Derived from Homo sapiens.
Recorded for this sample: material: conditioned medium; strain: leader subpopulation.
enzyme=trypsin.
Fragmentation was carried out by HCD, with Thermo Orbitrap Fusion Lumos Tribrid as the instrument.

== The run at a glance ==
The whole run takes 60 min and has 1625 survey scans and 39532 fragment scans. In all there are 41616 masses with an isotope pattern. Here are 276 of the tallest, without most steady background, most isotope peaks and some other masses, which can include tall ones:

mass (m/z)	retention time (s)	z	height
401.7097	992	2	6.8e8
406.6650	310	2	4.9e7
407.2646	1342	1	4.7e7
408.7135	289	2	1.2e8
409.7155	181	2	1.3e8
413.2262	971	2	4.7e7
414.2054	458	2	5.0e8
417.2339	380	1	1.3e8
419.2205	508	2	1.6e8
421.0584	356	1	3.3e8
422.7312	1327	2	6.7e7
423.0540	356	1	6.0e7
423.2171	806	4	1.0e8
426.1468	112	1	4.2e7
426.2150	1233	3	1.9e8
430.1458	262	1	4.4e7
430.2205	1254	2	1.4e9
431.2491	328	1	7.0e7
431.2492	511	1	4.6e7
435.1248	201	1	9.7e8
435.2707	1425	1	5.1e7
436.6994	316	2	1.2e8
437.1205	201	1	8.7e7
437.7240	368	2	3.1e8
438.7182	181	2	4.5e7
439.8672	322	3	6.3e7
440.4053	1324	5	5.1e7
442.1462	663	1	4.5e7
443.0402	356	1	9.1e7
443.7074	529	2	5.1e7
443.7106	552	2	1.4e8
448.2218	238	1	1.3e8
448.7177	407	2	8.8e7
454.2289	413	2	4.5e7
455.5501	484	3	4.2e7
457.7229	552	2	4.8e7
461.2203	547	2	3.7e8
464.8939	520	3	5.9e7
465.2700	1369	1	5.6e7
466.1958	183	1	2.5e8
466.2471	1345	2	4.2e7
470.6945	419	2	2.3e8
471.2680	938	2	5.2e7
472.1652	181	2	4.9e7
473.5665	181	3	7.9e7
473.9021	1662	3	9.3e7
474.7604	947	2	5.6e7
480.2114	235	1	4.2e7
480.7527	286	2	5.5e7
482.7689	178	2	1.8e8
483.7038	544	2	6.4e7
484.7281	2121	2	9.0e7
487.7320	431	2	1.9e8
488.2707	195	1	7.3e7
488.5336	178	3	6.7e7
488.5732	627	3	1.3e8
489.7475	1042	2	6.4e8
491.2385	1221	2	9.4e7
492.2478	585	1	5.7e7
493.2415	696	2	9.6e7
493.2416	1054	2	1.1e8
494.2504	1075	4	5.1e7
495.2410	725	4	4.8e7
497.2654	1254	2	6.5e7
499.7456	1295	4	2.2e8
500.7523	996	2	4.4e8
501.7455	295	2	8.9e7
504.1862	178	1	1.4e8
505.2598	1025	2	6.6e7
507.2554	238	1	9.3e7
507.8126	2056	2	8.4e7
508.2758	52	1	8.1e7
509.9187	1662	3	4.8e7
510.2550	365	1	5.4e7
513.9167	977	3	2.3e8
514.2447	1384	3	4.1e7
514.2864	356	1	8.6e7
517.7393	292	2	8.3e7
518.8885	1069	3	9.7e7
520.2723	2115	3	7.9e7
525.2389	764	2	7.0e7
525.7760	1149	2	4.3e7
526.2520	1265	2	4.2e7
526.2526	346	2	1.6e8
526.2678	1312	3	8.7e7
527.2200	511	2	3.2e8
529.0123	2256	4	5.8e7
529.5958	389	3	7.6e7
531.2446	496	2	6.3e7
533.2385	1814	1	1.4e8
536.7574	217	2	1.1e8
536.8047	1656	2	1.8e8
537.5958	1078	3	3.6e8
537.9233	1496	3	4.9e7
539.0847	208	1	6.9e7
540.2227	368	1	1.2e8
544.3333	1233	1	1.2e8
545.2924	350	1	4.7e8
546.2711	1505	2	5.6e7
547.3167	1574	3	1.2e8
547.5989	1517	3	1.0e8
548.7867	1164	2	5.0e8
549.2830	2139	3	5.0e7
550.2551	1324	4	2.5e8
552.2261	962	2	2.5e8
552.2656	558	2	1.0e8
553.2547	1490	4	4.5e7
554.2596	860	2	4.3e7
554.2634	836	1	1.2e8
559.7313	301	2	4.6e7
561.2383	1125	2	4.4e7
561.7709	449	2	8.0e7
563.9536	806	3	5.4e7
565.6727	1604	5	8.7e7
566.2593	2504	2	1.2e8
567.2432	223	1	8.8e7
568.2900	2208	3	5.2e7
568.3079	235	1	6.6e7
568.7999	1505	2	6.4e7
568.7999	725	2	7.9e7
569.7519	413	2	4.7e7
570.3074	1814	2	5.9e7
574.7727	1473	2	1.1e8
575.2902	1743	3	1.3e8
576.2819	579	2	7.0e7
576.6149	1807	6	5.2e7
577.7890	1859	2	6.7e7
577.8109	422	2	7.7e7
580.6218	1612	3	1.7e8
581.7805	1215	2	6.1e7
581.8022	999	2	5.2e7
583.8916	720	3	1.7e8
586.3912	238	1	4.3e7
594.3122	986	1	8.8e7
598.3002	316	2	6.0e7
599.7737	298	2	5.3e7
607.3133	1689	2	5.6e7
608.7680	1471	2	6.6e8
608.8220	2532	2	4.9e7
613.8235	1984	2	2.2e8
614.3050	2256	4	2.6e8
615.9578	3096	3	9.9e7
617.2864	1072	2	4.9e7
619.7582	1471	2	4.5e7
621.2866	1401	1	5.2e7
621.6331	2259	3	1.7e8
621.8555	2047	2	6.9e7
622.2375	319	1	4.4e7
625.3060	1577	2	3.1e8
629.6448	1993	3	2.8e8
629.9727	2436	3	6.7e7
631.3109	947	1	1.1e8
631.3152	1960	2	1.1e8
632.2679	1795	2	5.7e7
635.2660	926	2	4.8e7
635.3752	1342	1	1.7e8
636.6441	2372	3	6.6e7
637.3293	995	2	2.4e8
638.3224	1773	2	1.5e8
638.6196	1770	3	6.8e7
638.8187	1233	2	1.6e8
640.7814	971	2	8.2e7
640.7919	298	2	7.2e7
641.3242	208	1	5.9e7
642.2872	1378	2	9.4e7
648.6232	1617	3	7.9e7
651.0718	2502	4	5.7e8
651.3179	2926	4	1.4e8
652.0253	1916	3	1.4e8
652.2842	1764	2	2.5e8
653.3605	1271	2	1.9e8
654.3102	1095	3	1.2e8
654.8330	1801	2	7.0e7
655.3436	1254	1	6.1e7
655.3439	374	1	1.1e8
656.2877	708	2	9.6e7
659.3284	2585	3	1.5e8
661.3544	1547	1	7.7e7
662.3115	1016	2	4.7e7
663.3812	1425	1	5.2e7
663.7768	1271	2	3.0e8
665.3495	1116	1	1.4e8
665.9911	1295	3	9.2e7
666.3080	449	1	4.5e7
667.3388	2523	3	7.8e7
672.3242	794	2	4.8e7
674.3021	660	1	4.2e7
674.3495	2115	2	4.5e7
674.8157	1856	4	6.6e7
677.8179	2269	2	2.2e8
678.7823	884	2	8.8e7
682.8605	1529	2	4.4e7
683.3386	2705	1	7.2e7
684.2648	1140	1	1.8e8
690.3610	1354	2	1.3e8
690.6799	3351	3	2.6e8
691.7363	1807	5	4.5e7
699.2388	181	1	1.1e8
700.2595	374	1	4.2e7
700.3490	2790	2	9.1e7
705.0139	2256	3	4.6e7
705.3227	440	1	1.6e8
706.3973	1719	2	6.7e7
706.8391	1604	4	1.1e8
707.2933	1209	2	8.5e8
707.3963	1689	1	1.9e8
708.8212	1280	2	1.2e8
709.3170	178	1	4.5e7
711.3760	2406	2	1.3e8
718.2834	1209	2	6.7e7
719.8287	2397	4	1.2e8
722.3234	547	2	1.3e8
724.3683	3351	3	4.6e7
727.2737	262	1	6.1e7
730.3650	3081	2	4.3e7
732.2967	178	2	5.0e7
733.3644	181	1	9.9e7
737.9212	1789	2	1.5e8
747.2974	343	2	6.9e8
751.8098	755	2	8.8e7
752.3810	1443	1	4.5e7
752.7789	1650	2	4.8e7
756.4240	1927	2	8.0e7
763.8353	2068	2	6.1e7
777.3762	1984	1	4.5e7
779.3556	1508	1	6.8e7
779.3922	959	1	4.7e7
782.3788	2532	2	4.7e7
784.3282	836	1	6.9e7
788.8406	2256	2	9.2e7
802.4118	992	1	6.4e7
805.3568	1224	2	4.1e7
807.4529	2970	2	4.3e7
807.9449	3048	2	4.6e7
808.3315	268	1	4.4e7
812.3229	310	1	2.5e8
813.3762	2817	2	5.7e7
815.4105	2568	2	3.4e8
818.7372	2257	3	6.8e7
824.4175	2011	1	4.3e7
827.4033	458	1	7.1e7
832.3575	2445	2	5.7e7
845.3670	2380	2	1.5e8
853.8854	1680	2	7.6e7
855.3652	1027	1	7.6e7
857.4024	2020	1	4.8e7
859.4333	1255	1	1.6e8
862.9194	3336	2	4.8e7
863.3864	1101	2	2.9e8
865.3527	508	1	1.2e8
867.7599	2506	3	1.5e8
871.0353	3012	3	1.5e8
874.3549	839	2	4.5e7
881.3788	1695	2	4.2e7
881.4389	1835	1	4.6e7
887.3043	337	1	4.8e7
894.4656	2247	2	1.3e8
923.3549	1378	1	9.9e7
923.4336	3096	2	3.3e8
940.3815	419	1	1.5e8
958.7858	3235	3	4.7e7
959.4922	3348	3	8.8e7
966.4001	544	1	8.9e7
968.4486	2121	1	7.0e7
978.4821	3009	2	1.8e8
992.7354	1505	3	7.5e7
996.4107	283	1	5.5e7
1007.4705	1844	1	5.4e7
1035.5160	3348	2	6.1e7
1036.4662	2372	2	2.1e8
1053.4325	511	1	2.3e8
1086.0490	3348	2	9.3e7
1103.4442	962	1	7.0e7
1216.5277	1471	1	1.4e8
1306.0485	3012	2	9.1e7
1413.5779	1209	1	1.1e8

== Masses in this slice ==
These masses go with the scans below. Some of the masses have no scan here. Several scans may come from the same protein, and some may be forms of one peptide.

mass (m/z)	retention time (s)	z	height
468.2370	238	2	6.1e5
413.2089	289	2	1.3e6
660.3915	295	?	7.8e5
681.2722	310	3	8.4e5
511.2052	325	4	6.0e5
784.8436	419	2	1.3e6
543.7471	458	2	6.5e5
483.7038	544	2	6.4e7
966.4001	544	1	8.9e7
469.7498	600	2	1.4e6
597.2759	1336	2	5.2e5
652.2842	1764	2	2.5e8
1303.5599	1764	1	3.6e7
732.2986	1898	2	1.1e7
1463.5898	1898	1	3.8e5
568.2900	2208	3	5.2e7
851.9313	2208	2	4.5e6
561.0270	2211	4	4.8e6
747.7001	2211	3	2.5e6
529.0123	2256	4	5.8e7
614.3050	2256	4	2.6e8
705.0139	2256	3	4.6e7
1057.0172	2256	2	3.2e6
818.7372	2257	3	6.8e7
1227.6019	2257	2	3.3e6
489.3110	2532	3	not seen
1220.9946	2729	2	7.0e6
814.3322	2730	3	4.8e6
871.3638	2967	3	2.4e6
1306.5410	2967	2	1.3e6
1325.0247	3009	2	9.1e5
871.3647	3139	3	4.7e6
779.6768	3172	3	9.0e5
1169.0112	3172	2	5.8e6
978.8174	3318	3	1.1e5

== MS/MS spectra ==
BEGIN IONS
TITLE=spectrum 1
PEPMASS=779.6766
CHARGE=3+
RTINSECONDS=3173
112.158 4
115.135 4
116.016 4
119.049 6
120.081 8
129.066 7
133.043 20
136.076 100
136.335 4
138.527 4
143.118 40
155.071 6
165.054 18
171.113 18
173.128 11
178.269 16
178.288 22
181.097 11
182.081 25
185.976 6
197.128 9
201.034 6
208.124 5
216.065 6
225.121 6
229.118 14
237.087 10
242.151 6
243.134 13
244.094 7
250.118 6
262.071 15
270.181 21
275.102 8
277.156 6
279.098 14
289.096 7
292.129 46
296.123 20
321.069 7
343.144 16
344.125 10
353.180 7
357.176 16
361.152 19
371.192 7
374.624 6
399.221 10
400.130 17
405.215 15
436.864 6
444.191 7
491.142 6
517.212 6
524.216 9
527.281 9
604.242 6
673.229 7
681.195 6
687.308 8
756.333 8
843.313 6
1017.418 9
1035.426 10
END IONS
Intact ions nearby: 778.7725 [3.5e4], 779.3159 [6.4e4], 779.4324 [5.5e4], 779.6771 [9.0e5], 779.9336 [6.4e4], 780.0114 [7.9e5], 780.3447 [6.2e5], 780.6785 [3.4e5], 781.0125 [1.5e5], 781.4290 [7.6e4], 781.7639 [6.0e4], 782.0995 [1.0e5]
Likeliest peptide: GIVEQC[Carbamidomethyl]C[Carbamidomethyl]TSIC[Carbamidomethyl]SLYQLENY (good, 90%)
Explained peaks: 133.043 [immonium C(cam)], 136.076 [immonium Y], 143.118 [a2], 171.113 [b2], 182.081 [y1], 270.181 [b3], 279.098 [y2-17], 296.123 [y2], 343.144 [internal SIC[Carbamidomethyl]-18], 353.180 [internal QLE-18], 357.176 [internal VEQ], 361.152 [internal SIC[Carbamidomethyl]], 371.192 [internal QLE], 399.221 [b4], 405.215 [internal LYQ], 524.216 [internal C[Carbamidomethyl]SLY], 527.281 [b5], 687.308 [b6], 1017.418 [b9-18], 1035.426 [b9]

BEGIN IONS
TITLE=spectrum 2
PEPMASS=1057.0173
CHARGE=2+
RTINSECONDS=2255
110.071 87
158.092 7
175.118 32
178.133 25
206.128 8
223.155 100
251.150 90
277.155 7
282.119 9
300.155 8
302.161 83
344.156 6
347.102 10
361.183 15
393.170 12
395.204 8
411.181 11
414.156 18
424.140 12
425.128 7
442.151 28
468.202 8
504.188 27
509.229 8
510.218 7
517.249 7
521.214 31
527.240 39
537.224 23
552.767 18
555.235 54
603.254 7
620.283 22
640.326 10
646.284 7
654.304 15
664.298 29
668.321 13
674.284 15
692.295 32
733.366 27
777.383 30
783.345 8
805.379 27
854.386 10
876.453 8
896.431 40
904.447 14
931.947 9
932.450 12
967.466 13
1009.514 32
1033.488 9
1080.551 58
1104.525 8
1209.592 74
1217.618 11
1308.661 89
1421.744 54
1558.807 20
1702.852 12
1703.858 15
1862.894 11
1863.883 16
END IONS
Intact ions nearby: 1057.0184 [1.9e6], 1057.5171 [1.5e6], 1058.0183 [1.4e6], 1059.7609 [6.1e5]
Likeliest peptide: HLC[Carbamidomethyl]GSHLVEALYLVC[Carbamidomethyl]GER (firm, 99%)
Explained peaks: 110.071 [immonium H], 158.092 [y1-17], 175.118 [y1], 223.155 [a2], 251.150 [b2], 277.155 [internal LY], 282.119 [internal GSH], 300.155 [internal VEA], 344.156 [y3-17], 347.102 [internal C[Carbamidomethyl]GE], 361.183 [y3], 393.170 [b3-18], 395.204 [internal GSHL], 411.181 [b3], 442.151 [internal C[Carbamidomethyl]GSH], 468.202 [b4], 504.188 [y4-17], 517.249 [b9^2], 521.214 [y4], 527.240 [a5], 537.224 [b5-18], 552.767 [b10^2], 555.235 [b5], 603.254 [y5-17], 620.283 [y5], 664.298 [a6], 674.284 [b6-18], 692.295 [b6], 733.366 [y6], 777.383 [a7], 805.379 [b7], 876.453 [a8], 896.431 [y7], 904.447 [b8], 931.947 [y16^2], 932.450 [y16^2 13C], 1009.514 [y8], 1033.488 [b9], 1080.551 [y9], 1104.525 [b10], 1209.592 [y10], 1217.618 [b11], 1308.661 [y11], 1421.744 [y12], 1558.807 [y13], 1702.852 [y15], 1703.858 [y15 13C], 1862.894 [y16], 1863.883 [y16 13C]

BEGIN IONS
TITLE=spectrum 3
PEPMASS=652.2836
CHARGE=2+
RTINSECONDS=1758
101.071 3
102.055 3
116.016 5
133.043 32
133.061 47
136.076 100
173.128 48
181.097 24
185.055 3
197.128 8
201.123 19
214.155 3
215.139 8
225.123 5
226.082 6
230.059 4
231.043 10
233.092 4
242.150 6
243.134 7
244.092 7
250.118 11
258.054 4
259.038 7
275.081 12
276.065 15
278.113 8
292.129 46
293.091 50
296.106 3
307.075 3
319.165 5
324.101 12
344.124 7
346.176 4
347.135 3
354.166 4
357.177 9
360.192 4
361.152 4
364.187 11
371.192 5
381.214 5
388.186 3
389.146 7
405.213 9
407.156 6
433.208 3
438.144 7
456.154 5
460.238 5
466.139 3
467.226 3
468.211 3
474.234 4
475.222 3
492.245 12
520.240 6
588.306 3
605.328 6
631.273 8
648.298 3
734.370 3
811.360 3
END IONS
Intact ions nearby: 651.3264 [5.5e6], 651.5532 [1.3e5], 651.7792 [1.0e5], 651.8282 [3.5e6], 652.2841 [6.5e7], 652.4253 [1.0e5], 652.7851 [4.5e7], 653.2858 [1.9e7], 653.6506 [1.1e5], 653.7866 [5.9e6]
Likeliest peptide: SLYQLENYC[Carbamidomethyl]N (firm, 99%)
Explained peaks: 101.071 [immonium Q], 102.055 [immonium E], 133.043 [immonium C(cam)], 133.061 [y1], 136.076 [immonium Y], 173.128 [a2], 201.123 [b2], 214.155 [internal QL-28], 215.139 [internal LE-28], 225.123 [internal LE-18], 226.082 [internal EN-18], 242.150 [internal QL], 243.134 [internal LE], 244.092 [internal EN], 250.118 [internal NY-28], 275.081 [y2-18], 276.065 [y2-17], 278.113 [internal NY], 292.129 [internal YQ], 293.091 [y2], 296.106 [internal YC[Carbamidomethyl]-28], 324.101 [internal YC[Carbamidomethyl]], 346.176 [b3-18], 357.177 [internal LEN], 364.187 [b3], 371.192 [internal QLE], 389.146 [internal ENY-18], 405.213 [internal LYQ], 407.156 [internal ENY], 438.144 [y3-18], 456.154 [y3], 474.234 [b4-18], 475.222 [b4-17], 492.245 [b4], 520.240 [internal LENY], 588.306 [b5-17], 605.328 [b5], 734.370 [b6]

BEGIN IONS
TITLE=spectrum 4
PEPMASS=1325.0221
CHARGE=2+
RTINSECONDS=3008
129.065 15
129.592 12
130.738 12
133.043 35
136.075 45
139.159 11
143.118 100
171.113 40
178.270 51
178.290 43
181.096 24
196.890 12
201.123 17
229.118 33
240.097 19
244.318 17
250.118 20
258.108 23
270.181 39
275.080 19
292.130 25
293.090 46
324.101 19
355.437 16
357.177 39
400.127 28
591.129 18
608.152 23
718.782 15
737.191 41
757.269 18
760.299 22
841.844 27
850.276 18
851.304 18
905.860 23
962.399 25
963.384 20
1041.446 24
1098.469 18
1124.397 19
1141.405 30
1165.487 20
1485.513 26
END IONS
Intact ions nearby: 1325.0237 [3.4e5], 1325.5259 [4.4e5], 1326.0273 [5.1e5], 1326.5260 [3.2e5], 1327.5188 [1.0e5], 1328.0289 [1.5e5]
Likeliest peptide: GIVEQC[Carbamidomethyl]C[Carbamidomethyl]TSIC[Carbamidomethyl]SLYQLENYC[Carbamidomethyl]N + a calcium ion in place of two protons (+37.947 Da) (site open) (tentative, 40%)
Explained peaks: 133.043 [immonium C(cam)], 136.075 [immonium Y], 143.118 [a2], 171.113 [b2], 270.181 [b3], 275.080 [y2-18], 293.090 [y2], 357.177 [internal VEQ], 737.191 [y5], 850.276 [y6], 1141.405 [y8]

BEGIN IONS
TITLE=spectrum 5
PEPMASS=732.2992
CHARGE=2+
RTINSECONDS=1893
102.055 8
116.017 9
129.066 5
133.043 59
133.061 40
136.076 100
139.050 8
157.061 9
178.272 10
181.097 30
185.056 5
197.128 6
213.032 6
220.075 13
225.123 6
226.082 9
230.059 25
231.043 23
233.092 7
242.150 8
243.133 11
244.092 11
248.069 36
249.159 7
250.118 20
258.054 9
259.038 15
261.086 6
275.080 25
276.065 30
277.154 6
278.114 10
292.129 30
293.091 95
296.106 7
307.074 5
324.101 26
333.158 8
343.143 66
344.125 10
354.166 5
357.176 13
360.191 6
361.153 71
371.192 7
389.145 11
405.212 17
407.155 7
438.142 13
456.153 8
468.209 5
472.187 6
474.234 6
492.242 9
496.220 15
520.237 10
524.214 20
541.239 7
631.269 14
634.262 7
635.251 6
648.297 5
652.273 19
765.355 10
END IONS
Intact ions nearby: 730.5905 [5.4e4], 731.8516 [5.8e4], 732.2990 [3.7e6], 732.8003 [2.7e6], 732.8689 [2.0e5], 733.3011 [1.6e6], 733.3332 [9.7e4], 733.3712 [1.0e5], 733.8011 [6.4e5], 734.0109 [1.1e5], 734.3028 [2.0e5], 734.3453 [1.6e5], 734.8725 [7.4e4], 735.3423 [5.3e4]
Compared with scan 3, the neutral mass is about 160.03 Da heavier. The peaks in common include scan 3's y1, y2 and y3. Moved by the same mass: that scan's b2 to 361.153 (b3 here), b3 to 524.214 (b4 here), b4 to 652.273 (b5 here), b5 to 765.355 (b6 here).
Likeliest peptide: C[Carbamidomethyl]SLYQLENYC[Carbamidomethyl]N (firm, 99%)
Explained peaks: 102.055 [immonium E], 133.043 [a1], 133.061 [y1], 136.076 [immonium Y], 220.075 [a2], 225.123 [internal LE-18], 226.082 [internal EN-18], 230.059 [b2-18], 242.150 [internal QL], 243.133 [internal LE], 244.092 [internal EN], 248.069 [b2], 249.159 [internal LY-28], 250.118 [internal NY-28], 275.080 [y2-18], 276.065 [y2-17], 277.154 [internal LY], 278.114 [internal NY], 292.129 [internal YQ], 293.091 [y2], 296.106 [internal YC[Carbamidomethyl]-28], 324.101 [internal YC[Carbamidomethyl]], 333.158 [a3], 343.143 [b3-18], 357.176 [internal LEN], 361.153 [b3], 371.192 [internal QLE], 389.145 [internal ENY-18], 405.212 [internal LYQ], 407.155 [internal ENY], 438.142 [y3-18], 456.153 [y3], 492.242 [internal SLYQ], 496.220 [a4], 520.237 [internal LENY], 524.214 [b4], 634.262 [b5-18], 635.251 [b5-17], 652.273 [b5], 765.355 [b6]

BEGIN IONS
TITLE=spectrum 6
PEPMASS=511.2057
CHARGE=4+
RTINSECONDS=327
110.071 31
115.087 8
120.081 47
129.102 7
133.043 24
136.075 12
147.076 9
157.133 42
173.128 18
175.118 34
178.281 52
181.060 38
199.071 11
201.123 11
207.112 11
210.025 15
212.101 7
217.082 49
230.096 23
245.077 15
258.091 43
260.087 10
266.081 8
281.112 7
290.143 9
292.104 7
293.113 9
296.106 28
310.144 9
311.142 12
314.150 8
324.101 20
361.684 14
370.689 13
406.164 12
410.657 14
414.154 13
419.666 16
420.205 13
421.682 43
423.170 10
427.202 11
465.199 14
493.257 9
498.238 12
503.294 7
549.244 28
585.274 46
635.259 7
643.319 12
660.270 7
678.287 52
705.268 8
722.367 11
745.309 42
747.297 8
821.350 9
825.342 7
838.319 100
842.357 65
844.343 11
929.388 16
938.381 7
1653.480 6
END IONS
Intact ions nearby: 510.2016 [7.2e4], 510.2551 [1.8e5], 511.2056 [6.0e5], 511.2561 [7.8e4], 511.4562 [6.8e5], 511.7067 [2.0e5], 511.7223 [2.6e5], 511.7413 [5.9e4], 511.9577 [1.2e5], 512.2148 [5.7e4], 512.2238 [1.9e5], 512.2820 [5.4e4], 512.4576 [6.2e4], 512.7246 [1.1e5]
Likeliest peptide: DEGDHPNNSFSPC[Carbamidomethyl]SAHDR (firm, 99%)
Explained peaks: 110.071 [immonium H], 120.081 [immonium F], 133.043 [immonium C(cam)], 175.118 [y1], 217.082 [a2], 245.077 [b2], 290.143 [y2], 421.682 [y7^2], 427.202 [y3], 465.199 [y8^2], 498.238 [y4], 585.274 [y5], 745.309 [y6], 842.357 [y7], 929.388 [y8]

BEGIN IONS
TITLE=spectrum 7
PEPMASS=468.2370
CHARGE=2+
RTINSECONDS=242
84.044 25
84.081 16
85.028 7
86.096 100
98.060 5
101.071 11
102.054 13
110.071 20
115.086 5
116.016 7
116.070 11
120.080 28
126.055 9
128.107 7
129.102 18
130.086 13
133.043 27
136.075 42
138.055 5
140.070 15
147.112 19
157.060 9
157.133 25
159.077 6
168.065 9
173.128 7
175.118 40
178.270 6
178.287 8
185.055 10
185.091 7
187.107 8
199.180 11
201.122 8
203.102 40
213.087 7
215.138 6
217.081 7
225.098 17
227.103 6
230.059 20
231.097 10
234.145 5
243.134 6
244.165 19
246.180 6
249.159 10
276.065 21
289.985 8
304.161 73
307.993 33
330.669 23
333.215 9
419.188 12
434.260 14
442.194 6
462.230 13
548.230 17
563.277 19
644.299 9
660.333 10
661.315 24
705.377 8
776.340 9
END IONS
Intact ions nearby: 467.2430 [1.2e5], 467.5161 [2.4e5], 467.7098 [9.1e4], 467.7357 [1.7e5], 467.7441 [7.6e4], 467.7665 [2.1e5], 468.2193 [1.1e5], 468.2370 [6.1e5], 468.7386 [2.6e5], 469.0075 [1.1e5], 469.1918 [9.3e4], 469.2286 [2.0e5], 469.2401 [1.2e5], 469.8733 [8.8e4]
Likeliest peptide: TEGDVTSVK (good, 85%)
Explained peaks: 84.044 [immonium E-18], 84.081 [immonium K-17], 102.054 [immonium E], 129.102 [y1-18], 130.086 [y1-17], 147.112 [y1], 203.102 [a2], 213.087 [b2-18], 231.097 [b2], 246.180 [y2], 333.215 [y3], 434.260 [y4], 705.377 [y7]

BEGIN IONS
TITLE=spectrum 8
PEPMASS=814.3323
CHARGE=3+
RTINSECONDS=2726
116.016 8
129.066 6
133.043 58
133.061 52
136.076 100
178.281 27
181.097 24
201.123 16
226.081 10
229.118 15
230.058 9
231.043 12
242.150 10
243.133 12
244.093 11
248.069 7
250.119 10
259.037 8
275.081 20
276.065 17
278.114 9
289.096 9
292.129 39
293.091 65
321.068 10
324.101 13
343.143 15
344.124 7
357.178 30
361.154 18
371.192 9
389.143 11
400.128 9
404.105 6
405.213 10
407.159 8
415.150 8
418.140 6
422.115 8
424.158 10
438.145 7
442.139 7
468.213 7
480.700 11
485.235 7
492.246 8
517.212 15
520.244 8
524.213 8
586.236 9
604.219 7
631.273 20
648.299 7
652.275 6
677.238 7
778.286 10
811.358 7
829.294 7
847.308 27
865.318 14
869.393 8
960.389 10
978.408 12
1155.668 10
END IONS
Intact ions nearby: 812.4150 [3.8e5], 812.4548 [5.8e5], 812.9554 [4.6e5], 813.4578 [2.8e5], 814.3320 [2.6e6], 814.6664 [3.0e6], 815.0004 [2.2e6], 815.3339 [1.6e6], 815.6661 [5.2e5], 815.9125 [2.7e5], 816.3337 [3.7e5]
Likeliest peptide: VEQC[Carbamidomethyl]C[Carbamidomethyl]TSIC[Carbamidomethyl]SLYQLENYC[Carbamidomethyl]N (firm, 99%)
Explained peaks: 133.043 [immonium C(cam)], 133.061 [y1], 136.076 [immonium Y], 201.123 [a2], 226.081 [internal EN-18], 229.118 [b2], 230.058 [internal C[Carbamidomethyl]S-18], 242.150 [internal QL], 243.133 [internal LE], 244.093 [internal EN], 248.069 [internal C[Carbamidomethyl]S], 250.119 [internal NY-28], 275.081 [y2-18], 276.065 [y2-17], 278.114 [internal NY], 289.096 [internal QC[Carbamidomethyl]], 292.129 [internal YQ], 293.091 [y2], 321.068 [internal C[Carbamidomethyl]C[Carbamidomethyl]], 324.101 [internal YC[Carbamidomethyl]], 343.143 [internal SIC[Carbamidomethyl]-18], 357.178 [b3], 361.154 [internal SIC[Carbamidomethyl]], 371.192 [internal QLE], 389.143 [internal ENY-18], 400.128 [internal EQC[Carbamidomethyl]-18], 404.105 [internal C[Carbamidomethyl]C[Carbamidomethyl]T-18], 405.213 [internal LYQ], 407.159 [internal ENY], 418.140 [internal EQC[Carbamidomethyl]], 422.115 [internal C[Carbamidomethyl]C[Carbamidomethyl]T], 438.145 [y3-18], 485.235 [internal QLEN], 492.246 [internal SLYQ], 517.212 [b4], 520.244 [internal LENY], 677.238 [b5], 778.286 [b6], 847.308 [b7-18], 865.318 [b7], 960.389 [b8-18], 978.408 [b8]

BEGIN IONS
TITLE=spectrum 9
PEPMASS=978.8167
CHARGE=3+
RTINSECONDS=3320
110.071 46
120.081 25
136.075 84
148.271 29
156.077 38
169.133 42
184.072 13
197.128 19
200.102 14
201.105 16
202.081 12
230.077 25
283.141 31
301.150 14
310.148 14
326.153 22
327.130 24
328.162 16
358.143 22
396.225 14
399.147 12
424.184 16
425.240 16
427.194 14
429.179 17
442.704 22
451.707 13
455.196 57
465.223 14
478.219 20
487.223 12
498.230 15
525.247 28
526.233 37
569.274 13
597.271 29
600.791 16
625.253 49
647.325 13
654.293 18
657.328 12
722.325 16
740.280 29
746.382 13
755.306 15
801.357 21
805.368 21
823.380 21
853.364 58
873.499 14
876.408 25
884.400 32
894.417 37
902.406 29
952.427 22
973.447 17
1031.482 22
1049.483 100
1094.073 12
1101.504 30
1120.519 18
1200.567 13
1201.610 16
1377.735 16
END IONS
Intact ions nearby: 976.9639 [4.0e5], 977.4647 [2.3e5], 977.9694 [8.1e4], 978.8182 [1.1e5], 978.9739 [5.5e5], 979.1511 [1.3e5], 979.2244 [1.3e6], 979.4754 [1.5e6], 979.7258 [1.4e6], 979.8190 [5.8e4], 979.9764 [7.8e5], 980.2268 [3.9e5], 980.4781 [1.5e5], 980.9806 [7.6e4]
Likeliest peptide: GGTALAQC[Carbamidomethyl]FSQLGEHPPDLDLPENLVR (tentative, 40%); alternatively VPDGM[Oxidation]VGFIIGRGGEQISRIQQESGC[Carbamidomethyl]K (speculative, 10%)
Explained peaks, assuming the first: 110.071 [immonium H], 120.081 [immonium F], 876.408 [b17^2], 1377.735 [y12]

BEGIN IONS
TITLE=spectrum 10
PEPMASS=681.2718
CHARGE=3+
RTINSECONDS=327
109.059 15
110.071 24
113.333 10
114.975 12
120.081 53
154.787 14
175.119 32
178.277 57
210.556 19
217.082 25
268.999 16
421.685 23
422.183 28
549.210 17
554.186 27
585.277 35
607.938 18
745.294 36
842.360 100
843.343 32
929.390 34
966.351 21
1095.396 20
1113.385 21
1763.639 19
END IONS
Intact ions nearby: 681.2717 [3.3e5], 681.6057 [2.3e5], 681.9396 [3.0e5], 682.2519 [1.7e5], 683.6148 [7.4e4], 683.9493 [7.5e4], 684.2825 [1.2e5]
Same neutral mass as scan 6, at another charge and at about the same time. Shared peaks include scan 6's y1, y5, y6, y7, y7^2 and y8.
Likeliest peptide: DEGDHPNNSFSPC[Carbamidomethyl]SAHDR (good, 90%)
Explained peaks: 110.071 [immonium H], 120.081 [immonium F], 175.119 [y1], 217.082 [a2], 421.685 [y7^2], 554.186 [b5], 585.277 [y5], 745.294 [y6], 842.360 [y7], 929.390 [y8], 966.351 [b9], 1095.396 [b10-18]

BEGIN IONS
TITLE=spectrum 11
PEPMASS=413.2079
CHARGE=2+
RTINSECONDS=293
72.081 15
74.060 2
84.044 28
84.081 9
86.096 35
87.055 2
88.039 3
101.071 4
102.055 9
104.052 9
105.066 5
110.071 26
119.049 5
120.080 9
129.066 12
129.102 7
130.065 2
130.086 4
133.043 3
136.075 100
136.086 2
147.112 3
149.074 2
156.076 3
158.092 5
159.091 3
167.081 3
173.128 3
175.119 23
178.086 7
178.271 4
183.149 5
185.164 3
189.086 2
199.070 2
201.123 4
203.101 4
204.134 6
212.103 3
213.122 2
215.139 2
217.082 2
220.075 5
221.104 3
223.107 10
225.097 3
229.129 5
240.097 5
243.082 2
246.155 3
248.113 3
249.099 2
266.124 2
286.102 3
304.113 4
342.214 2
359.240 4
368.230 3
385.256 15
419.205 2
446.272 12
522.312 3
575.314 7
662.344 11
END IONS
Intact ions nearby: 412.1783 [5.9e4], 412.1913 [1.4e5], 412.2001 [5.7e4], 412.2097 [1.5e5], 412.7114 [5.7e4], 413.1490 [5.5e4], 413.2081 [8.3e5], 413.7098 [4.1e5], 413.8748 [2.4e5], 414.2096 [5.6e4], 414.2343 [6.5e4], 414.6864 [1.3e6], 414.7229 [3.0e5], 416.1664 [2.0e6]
Likeliest peptide: YSESLAR (firm, 99%)
Explained peaks: 84.044 [immonium E-18], 86.096 [immonium L/I], 102.055 [immonium E], 136.075 [immonium Y], 158.092 [y1-17], 173.128 [internal SL-28], 175.119 [y1], 189.086 [internal SE-28], 199.070 [internal SE-18], 201.123 [internal SL], 217.082 [internal SE], 223.107 [a2], 229.129 [y2-17], 246.155 [y2], 286.102 [internal SES-18], 304.113 [internal SES], 342.214 [y3-17], 359.240 [y3], 446.272 [y4], 575.314 [y5], 662.344 [y6]

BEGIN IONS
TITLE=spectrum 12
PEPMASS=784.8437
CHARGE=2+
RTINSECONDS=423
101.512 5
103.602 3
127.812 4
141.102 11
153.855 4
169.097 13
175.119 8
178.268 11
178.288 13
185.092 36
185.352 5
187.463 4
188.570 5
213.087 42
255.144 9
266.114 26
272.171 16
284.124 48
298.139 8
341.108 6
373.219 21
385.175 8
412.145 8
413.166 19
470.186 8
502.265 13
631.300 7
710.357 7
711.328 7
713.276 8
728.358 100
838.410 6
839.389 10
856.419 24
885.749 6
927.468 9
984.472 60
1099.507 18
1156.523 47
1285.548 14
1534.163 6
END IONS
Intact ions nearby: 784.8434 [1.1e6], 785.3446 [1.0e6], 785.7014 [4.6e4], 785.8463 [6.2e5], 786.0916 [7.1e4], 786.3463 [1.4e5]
Likeliest peptide: DPAEGDGAQPEETPR (firm, 99%)
Explained peaks: 141.102 [internal PA-28], 169.097 [internal PA], 175.119 [y1], 185.092 [a2], 213.087 [b2], 255.144 [y2-17], 266.114 [b3-18], 272.171 [y2], 284.124 [b3], 298.139 [internal PAE], 373.219 [y3], 413.166 [b4], 470.186 [b5], 502.265 [y4], 631.300 [y5], 710.357 [y6-18], 711.328 [y6-17], 713.276 [b8], 728.358 [y6], 838.410 [y7-18], 839.389 [y7-17], 856.419 [y7], 927.468 [y8], 984.472 [y9], 1099.507 [y10], 1156.523 [y11], 1285.548 [y12]

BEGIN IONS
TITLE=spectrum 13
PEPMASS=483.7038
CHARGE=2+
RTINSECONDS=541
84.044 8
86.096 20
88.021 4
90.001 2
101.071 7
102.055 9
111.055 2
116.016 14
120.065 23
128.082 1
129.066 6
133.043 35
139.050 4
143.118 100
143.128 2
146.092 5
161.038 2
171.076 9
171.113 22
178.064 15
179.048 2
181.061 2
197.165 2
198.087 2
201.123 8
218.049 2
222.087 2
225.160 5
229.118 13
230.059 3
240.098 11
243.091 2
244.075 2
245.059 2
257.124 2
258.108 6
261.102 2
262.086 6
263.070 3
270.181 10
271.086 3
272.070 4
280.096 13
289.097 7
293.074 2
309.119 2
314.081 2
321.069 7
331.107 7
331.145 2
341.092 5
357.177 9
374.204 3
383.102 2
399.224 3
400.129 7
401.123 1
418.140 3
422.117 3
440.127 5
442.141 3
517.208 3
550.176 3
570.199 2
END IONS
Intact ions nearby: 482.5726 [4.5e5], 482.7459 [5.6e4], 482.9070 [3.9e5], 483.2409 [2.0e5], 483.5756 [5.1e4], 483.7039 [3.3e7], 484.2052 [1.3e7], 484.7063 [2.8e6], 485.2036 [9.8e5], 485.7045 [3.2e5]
Relative to scan 1, the neutral mass is about 1370.61 Da lighter. Recurring here: scan 1's b2, b3 and b4.
Likeliest peptide: GIVEQC[Carbamidomethyl]C[Carbamidomethyl]T (firm, 99%)
Explained peaks: 84.044 [immonium E-18], 86.096 [immonium L/I], 101.071 [immonium Q], 102.055 [y1-18], 120.065 [y1], 133.043 [immonium C(cam)], 143.118 [a2], 171.113 [b2], 201.123 [internal VE-28], 229.118 [internal VE], 240.098 [internal EQ-18], 258.108 [internal EQ], 261.102 [internal QC[Carbamidomethyl]-28], 262.086 [y2-18], 270.181 [b3], 280.096 [y2], 289.097 [internal QC[Carbamidomethyl]], 293.074 [internal C[Carbamidomethyl]C[Carbamidomethyl]-28], 321.069 [internal C[Carbamidomethyl]C[Carbamidomethyl]], 357.177 [internal VEQ], 399.224 [b4], 400.129 [internal EQC[Carbamidomethyl]-18], 418.140 [internal EQC[Carbamidomethyl]], 422.117 [y3-18], 440.127 [y3], 517.208 [internal VEQC[Carbamidomethyl]], 550.176 [y4-18]

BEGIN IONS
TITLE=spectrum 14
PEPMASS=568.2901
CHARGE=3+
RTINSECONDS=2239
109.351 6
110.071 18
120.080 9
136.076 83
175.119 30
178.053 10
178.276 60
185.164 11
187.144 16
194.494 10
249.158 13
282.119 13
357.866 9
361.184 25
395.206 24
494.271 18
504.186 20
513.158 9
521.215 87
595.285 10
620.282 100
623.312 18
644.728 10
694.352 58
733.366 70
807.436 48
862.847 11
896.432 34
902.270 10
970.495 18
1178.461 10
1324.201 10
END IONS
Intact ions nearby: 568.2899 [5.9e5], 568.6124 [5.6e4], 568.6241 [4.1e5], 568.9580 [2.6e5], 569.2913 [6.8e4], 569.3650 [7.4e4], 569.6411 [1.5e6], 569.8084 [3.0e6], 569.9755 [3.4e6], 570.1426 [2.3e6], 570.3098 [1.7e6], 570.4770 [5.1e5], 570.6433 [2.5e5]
Relative to scan 2, the neutral mass is about 410.17 Da lighter. Shared peaks include that scan's y1, y3, y4, y5, y6 and y7. Moved by the same mass: scan 2's b6 to 282.119 (b3 here), b7 to 395.206 (b4 here), b8 to 494.271 (b5 here), b9 to 623.312 (b6 here), b10 to 694.352 (b7 here).
Likeliest peptide: GSHLVEALYLVC[Carbamidomethyl]GER (firm, 99%)
Explained peaks: 110.071 [immonium H], 136.076 [immonium Y], 175.119 [y1], 282.119 [b3], 361.184 [y3], 395.206 [b4], 494.271 [b5], 504.186 [y4-17], 521.215 [y4], 620.282 [y5], 623.312 [b6], 694.352 [b7], 733.366 [y6], 807.436 [b8], 896.432 [y7], 970.495 [b9]

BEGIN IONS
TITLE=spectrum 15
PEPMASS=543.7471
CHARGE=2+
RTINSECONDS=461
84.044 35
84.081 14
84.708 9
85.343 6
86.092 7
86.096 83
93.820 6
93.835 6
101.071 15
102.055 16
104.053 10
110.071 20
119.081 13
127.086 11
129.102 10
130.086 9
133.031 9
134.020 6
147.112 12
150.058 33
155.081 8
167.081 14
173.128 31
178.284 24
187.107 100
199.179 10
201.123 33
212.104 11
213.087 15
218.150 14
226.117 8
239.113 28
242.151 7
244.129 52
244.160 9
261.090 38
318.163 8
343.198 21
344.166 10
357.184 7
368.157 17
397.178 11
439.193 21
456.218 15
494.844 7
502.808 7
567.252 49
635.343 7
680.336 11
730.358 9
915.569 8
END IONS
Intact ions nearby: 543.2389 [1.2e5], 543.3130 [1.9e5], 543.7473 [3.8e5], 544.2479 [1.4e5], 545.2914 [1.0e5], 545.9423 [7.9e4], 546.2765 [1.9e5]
Likeliest peptide: THEAQIQEM (firm, 99%)
Explained peaks: 84.044 [immonium E-18], 86.096 [immonium L/I], 101.071 [immonium Q], 102.055 [immonium E], 104.053 [immonium M], 110.071 [immonium H], 150.058 [y1], 239.113 [b2], 261.090 [y2-18], 368.157 [b3], 439.193 [b4], 567.252 [b5], 680.336 [b6]

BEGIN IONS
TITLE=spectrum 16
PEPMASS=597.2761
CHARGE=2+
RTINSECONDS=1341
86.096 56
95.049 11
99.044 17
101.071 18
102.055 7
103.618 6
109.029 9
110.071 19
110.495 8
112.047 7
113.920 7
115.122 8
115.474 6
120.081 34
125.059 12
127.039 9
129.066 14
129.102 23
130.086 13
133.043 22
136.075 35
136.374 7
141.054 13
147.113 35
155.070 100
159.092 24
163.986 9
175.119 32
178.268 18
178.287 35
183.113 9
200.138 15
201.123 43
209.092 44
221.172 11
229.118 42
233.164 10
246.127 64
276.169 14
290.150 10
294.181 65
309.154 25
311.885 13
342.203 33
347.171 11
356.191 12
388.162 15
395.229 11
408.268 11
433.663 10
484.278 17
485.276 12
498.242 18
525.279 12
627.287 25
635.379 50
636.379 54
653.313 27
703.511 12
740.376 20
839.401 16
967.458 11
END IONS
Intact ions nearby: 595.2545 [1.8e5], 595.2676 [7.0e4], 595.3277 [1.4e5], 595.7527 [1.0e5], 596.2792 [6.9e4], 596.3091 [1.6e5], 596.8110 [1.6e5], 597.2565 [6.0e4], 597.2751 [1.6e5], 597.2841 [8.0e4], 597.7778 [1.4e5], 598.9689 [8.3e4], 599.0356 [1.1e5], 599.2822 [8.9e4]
Likeliest peptide: EPGAWEETFK (firm, 99%)
Explained peaks: 102.055 [a1], 120.081 [immonium F], 129.102 [y1-18], 130.086 [y1-17], 147.113 [y1], 159.092 [immonium W], 209.092 [b2-18], 276.169 [y2-18], 294.181 [y2], 395.229 [y3], 653.313 [y5], 839.401 [y6], 967.458 [y8]

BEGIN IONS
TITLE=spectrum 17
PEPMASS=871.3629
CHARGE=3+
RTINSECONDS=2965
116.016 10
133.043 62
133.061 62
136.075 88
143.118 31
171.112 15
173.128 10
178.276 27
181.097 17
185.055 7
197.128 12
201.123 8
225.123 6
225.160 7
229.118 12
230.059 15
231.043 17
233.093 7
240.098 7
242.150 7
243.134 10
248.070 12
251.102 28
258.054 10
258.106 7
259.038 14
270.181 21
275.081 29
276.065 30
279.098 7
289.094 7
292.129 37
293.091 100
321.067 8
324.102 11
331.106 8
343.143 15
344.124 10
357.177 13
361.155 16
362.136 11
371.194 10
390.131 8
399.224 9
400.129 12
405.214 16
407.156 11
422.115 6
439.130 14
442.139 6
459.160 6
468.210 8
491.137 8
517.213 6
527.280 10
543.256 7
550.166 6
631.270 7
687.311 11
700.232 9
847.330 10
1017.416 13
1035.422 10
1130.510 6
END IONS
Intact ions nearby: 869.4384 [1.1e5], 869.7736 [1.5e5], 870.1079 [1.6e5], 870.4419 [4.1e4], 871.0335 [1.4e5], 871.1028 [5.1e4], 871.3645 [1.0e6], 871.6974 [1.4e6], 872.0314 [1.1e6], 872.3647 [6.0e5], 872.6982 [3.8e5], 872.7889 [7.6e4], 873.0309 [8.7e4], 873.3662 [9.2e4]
Compared with scan 1, this peptide measures about 275.06 Da heavier. Shared peaks include scan 1's b2, b3, b4, b5, b6 and b9.
Likeliest peptide: GIVEQC[Carbamidomethyl]C[Carbamidomethyl]TSIC[Carbamidomethyl]SLYQLEN[Deamidated]YC[Carbamidomethyl]N (good, 95%)
Explained peaks: 133.043 [immonium C(cam)], 133.061 [y1], 136.075 [immonium Y], 143.118 [a2], 171.112 [b2], 173.128 [internal SI-28], 201.123 [internal SI], 225.123 [internal LE-18], 229.118 [internal VE], 230.059 [internal C[Carbamidomethyl]S-18], 240.098 [internal EQ-18], 242.150 [internal QL], 243.134 [internal LE], 248.070 [internal C[Carbamidomethyl]S], 251.102 [internal N[Deamidated]Y-28], 258.106 [internal EQ], 270.181 [b3], 275.081 [y2-18], 276.065 [y2-17], 279.098 [internal N[Deamidated]Y], 289.094 [internal QC[Carbamidomethyl]], 292.129 [internal YQ], 293.091 [y2], 321.067 [internal C[Carbamidomethyl]C[Carbamidomethyl]], 324.102 [internal YC[Carbamidomethyl]], 343.143 [internal SIC[Carbamidomethyl]-18], 357.177 [internal VEQ], 361.155 [internal SIC[Carbamidomethyl]], 371.194 [internal QLE], 399.224 [b4], 405.214 [internal LYQ], 422.115 [internal C[Carbamidomethyl]C[Carbamidomethyl]T], 439.130 [y3-17], 527.280 [b5], 687.311 [b6], 1017.416 [b9-18], 1035.422 [b9]

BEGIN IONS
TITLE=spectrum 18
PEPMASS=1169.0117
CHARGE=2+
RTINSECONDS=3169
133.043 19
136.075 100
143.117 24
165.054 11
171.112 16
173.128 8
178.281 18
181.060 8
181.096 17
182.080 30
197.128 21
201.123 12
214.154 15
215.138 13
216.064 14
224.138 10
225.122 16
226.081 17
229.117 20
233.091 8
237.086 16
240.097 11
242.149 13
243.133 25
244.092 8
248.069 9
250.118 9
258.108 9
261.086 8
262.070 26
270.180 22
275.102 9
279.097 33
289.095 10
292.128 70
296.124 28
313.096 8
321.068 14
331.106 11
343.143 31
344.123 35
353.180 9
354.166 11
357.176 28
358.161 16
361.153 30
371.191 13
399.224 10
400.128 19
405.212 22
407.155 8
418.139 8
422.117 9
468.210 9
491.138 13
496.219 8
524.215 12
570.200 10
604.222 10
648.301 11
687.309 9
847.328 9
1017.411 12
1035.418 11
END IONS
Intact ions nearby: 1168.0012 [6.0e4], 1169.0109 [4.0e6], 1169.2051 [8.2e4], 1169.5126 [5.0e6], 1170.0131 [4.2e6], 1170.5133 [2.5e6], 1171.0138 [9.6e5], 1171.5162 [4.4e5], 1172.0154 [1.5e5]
Same neutral mass as scan 1, at another charge and at about the same time. Shared peaks include scan 1's b2, b3, b4, b6, b9, y1 and y2.
Likeliest peptide: GIVEQC[Carbamidomethyl]C[Carbamidomethyl]TSIC[Carbamidomethyl]SLYQLENY (good, 90%)
Explained peaks: 133.043 [immonium C(cam)], 136.075 [immonium Y], 143.117 [a2], 171.112 [b2], 182.080 [y1], 270.180 [b3], 279.097 [y2-17], 296.124 [y2], 343.143 [internal SIC[Carbamidomethyl]-18], 353.180 [internal QLE-18], 357.176 [internal VEQ], 361.153 [internal SIC[Carbamidomethyl]], 371.191 [internal QLE], 399.224 [b4], 400.128 [internal EQC[Carbamidomethyl]-18], 405.212 [internal LYQ], 407.155 [y3-18], 418.139 [internal EQC[Carbamidomethyl]], 422.117 [internal C[Carbamidomethyl]C[Carbamidomethyl]T], 524.215 [internal C[Carbamidomethyl]SLY], 648.301 [y5-18], 687.309 [b6], 1017.411 [b9-18], 1035.418 [b9]

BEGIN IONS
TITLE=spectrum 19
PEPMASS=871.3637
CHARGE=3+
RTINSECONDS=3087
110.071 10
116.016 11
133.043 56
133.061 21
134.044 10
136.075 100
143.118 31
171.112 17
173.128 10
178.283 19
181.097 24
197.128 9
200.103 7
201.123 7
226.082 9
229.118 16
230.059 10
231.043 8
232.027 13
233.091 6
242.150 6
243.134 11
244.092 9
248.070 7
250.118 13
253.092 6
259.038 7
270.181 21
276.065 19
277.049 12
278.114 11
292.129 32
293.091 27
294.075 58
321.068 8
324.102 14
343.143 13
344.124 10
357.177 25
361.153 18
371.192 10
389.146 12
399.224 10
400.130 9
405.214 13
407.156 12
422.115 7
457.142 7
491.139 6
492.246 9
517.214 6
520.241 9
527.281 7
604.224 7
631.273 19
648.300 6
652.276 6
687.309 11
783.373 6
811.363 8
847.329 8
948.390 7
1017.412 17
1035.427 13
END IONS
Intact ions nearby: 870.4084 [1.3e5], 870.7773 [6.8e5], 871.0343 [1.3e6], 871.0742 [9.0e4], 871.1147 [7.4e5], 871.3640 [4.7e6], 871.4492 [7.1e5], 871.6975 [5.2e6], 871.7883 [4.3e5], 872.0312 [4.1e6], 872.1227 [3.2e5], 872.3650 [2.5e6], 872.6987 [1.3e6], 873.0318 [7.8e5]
The same precursor as scan 17, but 2 min later. A modification may sit on another residue here, which would move the fragments between the two sites. Recurring here: scan 17's b2, b3, b4, b5, b6 and b9.
Likeliest peptide: GIVEQC[Carbamidomethyl]C[Carbamidomethyl]TSIC[Carbamidomethyl]SLYQLENYC[Carbamidomethyl]N[Deamidated] (good, 90%); alternatively GIVEQC[Carbamidomethyl]C[Carbamidomethyl]TSIC[Carbamidomethyl]SLYQLEN[Deamidated]YC[Carbamidomethyl]N (speculative, 5%)
Explained peaks, assuming the first: 133.043 [immonium C(cam)], 134.044 [y1], 136.075 [immonium Y], 143.118 [a2], 171.112 [b2], 270.181 [b3], 276.065 [y2-18], 277.049 [y2-17], 294.075 [y2], 343.143 [internal SIC[Carbamidomethyl]-18], 357.177 [internal VEQ], 361.153 [internal SIC[Carbamidomethyl]], 371.192 [internal QLE], 389.146 [internal ENY-18], 399.224 [b4], 405.214 [internal LYQ], 407.156 [internal ENY], 422.115 [internal C[Carbamidomethyl]C[Carbamidomethyl]T], 457.142 [y3], 492.246 [internal SLYQ], 520.241 [internal LENY], 527.281 [b5], 687.309 [b6], 948.390 [b8], 1017.412 [b9-18], 1035.427 [b9]

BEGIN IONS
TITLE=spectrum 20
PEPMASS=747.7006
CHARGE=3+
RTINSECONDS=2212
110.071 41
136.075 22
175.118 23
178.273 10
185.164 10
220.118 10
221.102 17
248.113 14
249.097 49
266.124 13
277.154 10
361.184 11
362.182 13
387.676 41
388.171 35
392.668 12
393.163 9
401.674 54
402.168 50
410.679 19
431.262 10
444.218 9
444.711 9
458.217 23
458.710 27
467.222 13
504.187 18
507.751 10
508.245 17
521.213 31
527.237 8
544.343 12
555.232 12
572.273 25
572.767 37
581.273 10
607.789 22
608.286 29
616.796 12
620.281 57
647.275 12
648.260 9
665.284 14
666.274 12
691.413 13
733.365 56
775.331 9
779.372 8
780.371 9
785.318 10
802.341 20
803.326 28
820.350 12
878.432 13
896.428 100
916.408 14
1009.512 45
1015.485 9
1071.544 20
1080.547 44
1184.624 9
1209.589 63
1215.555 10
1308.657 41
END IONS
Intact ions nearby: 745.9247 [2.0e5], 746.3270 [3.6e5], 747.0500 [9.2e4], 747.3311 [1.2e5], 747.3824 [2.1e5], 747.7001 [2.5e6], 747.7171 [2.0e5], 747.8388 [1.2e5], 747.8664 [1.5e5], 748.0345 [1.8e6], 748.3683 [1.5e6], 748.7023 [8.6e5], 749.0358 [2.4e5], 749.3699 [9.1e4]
Relative to scan 2, this peptide measures about 128.06 Da heavier. The peaks in common include scan 2's y4, y5, y6, y7, y8, y9, y10 and y11. Moved by the same mass, divided by the ion's charge: that scan's b6 to 820.350 (b7 here), b9^2 to 581.273 (b10^2 here), b10^2 to 616.796 (b11^2 here).
Likeliest peptide: QHLC[Carbamidomethyl]GSHLVEALYLVC[Carbamidomethyl]GER (firm, 99%)
Explained peaks: 110.071 [immonium H], 136.075 [immonium Y], 175.118 [y1], 248.113 [b2-18], 249.097 [b2-17], 266.124 [b2], 277.154 [internal LY], 361.184 [y3], 362.182 [b3-17], 401.674 [b7-18^2], 402.168 [b7-17^2], 410.679 [b7^2], 458.217 [b8-18^2], 458.710 [b8-17^2], 467.222 [b8^2], 504.187 [y4-17], 507.751 [b9-18^2], 508.245 [b9-17^2], 521.213 [y4], 572.273 [b10-18^2], 572.767 [b10-17^2], 581.273 [b10^2], 607.789 [b11-18^2], 608.286 [b11-17^2], 616.796 [b11^2], 620.281 [y5], 665.284 [b6-18], 733.365 [y6], 802.341 [b7-18], 803.326 [b7-17], 820.350 [b7], 896.428 [y7], 916.408 [b8-17], 1009.512 [y8], 1015.485 [b9-17], 1080.547 [y9], 1209.589 [y10], 1215.555 [b11-17], 1308.657 [y11]

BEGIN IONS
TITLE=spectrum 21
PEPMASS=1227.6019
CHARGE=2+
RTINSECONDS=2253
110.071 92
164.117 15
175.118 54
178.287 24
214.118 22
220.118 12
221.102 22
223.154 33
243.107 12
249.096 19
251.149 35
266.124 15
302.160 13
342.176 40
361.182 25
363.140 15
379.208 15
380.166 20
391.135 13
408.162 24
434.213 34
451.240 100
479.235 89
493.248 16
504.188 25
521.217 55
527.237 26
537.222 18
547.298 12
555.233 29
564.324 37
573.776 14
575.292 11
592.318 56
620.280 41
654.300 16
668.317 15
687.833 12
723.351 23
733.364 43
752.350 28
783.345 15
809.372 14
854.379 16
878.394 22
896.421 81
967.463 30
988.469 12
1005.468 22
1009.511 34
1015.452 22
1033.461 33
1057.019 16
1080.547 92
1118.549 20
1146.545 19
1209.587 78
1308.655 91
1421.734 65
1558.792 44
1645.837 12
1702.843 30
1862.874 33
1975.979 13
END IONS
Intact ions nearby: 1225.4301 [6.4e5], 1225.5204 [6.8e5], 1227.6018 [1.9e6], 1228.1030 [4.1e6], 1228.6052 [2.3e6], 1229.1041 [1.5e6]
Relative to scan 20, this peptide measures about 213.11 Da heavier. Recurring here: scan 20's y3, y4, y5, y6, y8, y9, y10 and y11. Moved by the same mass, divided by the ion's charge: that scan's b2 to 479.235 (b4 here), b7 to 1033.461 (b9 here), b8^2 to 573.776 (b10^2 here), b10^2 to 687.833 (b12^2 here), b11^2 to 723.351 (b13^2 here).
Likeliest peptide: VNQHLC[Carbamidomethyl]GSHLVEALYLVC[Carbamidomethyl]GER (firm, 99%)
Explained peaks: 110.071 [immonium H], 175.118 [y1], 214.118 [b2], 223.154 [internal HL-28], 243.107 [internal NQ], 251.149 [internal HL], 266.124 [internal QH], 342.176 [b3], 361.182 [y3], 379.208 [internal QHL], 380.166 [internal NQH], 451.240 [a4], 479.235 [b4], 493.248 [internal NQHL], 504.188 [y4-17], 521.217 [y4], 564.324 [a5], 573.776 [b10^2], 575.292 [b5-17], 592.318 [b5], 620.280 [y5], 687.833 [b12^2], 723.351 [b13^2], 733.364 [y6], 752.350 [b6], 809.372 [b7], 878.394 [b8-18], 1005.468 [a9], 1009.511 [y8], 1015.452 [b9-18], 1033.461 [b9], 1057.019 [y18^2], 1080.547 [y9], 1118.549 [a10], 1146.545 [b10], 1209.587 [y10], 1308.655 [y11], 1421.734 [y12], 1558.792 [b14], 1645.837 [y14], 1702.843 [y15], 1862.874 [y16], 1975.979 [y17]

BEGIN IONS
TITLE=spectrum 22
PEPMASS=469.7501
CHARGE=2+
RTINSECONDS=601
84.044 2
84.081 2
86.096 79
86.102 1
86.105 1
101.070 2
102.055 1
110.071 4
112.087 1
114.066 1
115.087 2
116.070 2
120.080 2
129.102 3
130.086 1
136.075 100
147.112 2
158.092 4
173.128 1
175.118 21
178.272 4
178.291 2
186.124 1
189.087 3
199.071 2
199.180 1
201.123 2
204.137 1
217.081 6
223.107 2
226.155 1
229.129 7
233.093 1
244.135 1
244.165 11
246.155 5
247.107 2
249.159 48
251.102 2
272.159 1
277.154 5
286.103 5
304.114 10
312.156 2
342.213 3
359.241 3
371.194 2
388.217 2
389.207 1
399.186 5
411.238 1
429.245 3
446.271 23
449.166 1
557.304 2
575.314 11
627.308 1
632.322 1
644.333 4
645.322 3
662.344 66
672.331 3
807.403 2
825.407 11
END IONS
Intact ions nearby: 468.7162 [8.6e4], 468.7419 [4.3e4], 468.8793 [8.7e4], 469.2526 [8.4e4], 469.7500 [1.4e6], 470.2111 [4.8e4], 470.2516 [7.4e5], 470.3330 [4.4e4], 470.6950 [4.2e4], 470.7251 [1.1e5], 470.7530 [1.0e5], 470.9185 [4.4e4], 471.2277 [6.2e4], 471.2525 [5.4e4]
Against scan 11, the neutral mass is about 113.08 Da heavier. Shared peaks include scan 11's y1, y2, y3, y4, y5 and y6.
Likeliest peptide: LYSESLAR (firm, 99%)
Explained peaks: 84.044 [immonium E-18], 86.096 [immonium L/I], 102.055 [immonium E], 112.087 [immonium R-17], 136.075 [immonium Y], 158.092 [y1-17], 173.128 [internal SL-28], 175.118 [y1], 189.087 [internal SE-28], 199.071 [internal SE-18], 201.123 [internal SL], 217.081 [internal SE], 223.107 [internal YS-28], 229.129 [y2-17], 233.093 [internal YS-18], 246.155 [y2], 249.159 [a2], 251.102 [internal YS], 272.159 [internal SLA], 277.154 [b2], 286.103 [internal SES-18], 304.114 [internal SES], 342.213 [y3-17], 359.241 [y3], 429.245 [y4-17], 446.271 [y4], 557.304 [y5-18], 575.314 [y5], 644.333 [y6-18], 645.322 [y6-17], 662.344 [y6], 807.403 [y7-18], 825.407 [y7]

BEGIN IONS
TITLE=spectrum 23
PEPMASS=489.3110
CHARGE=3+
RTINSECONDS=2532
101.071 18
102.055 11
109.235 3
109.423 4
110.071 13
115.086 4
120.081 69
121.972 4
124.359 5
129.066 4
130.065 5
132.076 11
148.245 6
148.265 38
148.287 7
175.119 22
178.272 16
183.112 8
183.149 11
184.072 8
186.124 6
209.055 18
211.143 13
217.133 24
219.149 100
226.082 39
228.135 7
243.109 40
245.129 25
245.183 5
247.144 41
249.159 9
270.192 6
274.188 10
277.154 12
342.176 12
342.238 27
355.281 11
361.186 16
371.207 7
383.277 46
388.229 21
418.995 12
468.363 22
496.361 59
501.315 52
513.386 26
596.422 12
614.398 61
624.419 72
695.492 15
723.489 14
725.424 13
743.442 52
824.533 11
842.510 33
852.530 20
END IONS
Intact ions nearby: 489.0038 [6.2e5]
Likeliest peptide: RILLQVEILNVR (firm, 99%)
Explained peaks: 101.071 [immonium Q], 102.055 [immonium E], 175.119 [y1], 228.135 [internal QV], 270.192 [b2], 274.188 [y2], 355.281 [a3], 371.207 [y3-17], 383.277 [b3], 388.229 [y3], 468.363 [a4], 496.361 [b4], 501.315 [y4], 596.422 [a5], 614.398 [y5], 624.419 [b5], 695.492 [a6], 723.489 [b6], 725.424 [y6-18], 743.442 [y6], 824.533 [a7], 842.510 [y7], 852.530 [b7]

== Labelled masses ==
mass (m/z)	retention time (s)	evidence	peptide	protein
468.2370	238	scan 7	TEGDVTSVK	CCT8
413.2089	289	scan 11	YSESLAR	GDI2 (or a close relative)
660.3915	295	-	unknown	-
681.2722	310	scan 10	DEGDHPNNSFSPC[Carbamidomethyl]SAHDR	IGFBP4
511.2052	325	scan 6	DEGDHPNNSFSPC[Carbamidomethyl]SAHDR	IGFBP4
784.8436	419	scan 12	DPAEGDGAQPEETPR	GANAB
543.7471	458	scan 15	THEAQIQEM	MYH9
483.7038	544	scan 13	GIVEQC[Carbamidomethyl]C[Carbamidomethyl]T	INS
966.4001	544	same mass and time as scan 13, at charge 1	GIVEQC[Carbamidomethyl]C[Carbamidomethyl]T	INS
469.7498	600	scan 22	LYSESLAR	GDI2 (or a close relative)
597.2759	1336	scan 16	EPGAWEETFK	GANAB
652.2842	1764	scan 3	SLYQLENYC[Carbamidomethyl]N	INS
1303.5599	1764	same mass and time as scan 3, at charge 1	SLYQLENYC[Carbamidomethyl]N	INS
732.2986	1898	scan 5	C[Carbamidomethyl]SLYQLENYC[Carbamidomethyl]N	INS
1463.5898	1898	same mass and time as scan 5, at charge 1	C[Carbamidomethyl]SLYQLENYC[Carbamidomethyl]N	INS
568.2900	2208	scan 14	GSHLVEALYLVC[Carbamidomethyl]GER	INS (or a close relative)
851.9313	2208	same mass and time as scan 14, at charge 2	GSHLVEALYLVC[Carbamidomethyl]GER	INS (or a close relative)
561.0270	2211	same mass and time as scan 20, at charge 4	QHLC[Carbamidomethyl]GSHLVEALYLVC[Carbamidomethyl]GER	INS (or a close relative)
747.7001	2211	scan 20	QHLC[Carbamidomethyl]GSHLVEALYLVC[Carbamidomethyl]GER	INS (or a close relative)
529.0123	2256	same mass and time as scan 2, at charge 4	HLC[Carbamidomethyl]GSHLVEALYLVC[Carbamidomethyl]GER	INS (or a close relative)
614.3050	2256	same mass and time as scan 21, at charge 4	VNQHLC[Carbamidomethyl]GSHLVEALYLVC[Carbamidomethyl]GER	INS (or a close relative)
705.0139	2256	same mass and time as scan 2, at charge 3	HLC[Carbamidomethyl]GSHLVEALYLVC[Carbamidomethyl]GER	INS (or a close relative)
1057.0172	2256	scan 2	HLC[Carbamidomethyl]GSHLVEALYLVC[Carbamidomethyl]GER	INS (or a close relative)
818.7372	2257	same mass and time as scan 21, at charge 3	VNQHLC[Carbamidomethyl]GSHLVEALYLVC[Carbamidomethyl]GER	INS (or a close relative)
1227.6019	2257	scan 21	VNQHLC[Carbamidomethyl]GSHLVEALYLVC[Carbamidomethyl]GER	INS (or a close relative)
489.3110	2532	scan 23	RILLQVEILNVR	SEZ6L2
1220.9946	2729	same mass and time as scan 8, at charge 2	VEQC[Carbamidomethyl]C[Carbamidomethyl]TSIC[Carbamidomethyl]SLYQLENYC[Carbamidomethyl]N	INS
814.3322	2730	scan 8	VEQC[Carbamidomethyl]C[Carbamidomethyl]TSIC[Carbamidomethyl]SLYQLENYC[Carbamidomethyl]N	INS
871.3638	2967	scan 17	GIVEQC[Carbamidomethyl]C[Carbamidomethyl]TSIC[Carbamidomethyl]SLYQLEN[Deamidated]YC[Carbamidomethyl]N	INS
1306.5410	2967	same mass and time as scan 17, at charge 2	GIVEQC[Carbamidomethyl]C[Carbamidomethyl]TSIC[Carbamidomethyl]SLYQLEN[Deamidated]YC[Carbamidomethyl]N	INS
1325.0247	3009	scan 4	GIVEQC[Carbamidomethyl]C[Carbamidomethyl]TSIC[Carbamidomethyl]SLYQLENYC[Carbamidomethyl]N plus a calcium ion in place of two protons (+37.947 Da), site not determined (only a guess)	INS, if the peptide is right
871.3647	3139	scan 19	GIVEQC[Carbamidomethyl]C[Carbamidomethyl]TSIC[Carbamidomethyl]SLYQLENYC[Carbamidomethyl]N[Deamidated] (site uncertain)	INS
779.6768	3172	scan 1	GIVEQC[Carbamidomethyl]C[Carbamidomethyl]TSIC[Carbamidomethyl]SLYQLENY	INS
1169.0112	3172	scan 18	GIVEQC[Carbamidomethyl]C[Carbamidomethyl]TSIC[Carbamidomethyl]SLYQLENY	INS
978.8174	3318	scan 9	GGTALAQC[Carbamidomethyl]FSQLGEHPPDLDLPENLVR (only a guess)	PFAS, if the peptide is right

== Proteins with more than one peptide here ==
- Scans 1, 2, 3, 5, 8, 13, 14, 17, 18, 19, 20 and 21: 10 peptides of Insulin (INS, P01308). These scans cover residues 26-46 and 90-110 of its 110 residues. 4 of the peptides could also come from a close relative. Scan 4 may belong here too.
- Scans 11 and 22: 2 peptides of Rab GDP dissociation inhibitor beta (GDI2, P50395). These scans cover residues 211-218 of its 445 residues. Each could also come from a close relative.
- Scans 12 and 16: 2 peptides of Neutral alpha-glucosidase AB (GANAB, Q14697). These scans cover residues 192-206 and 222-231 of its 944 residues.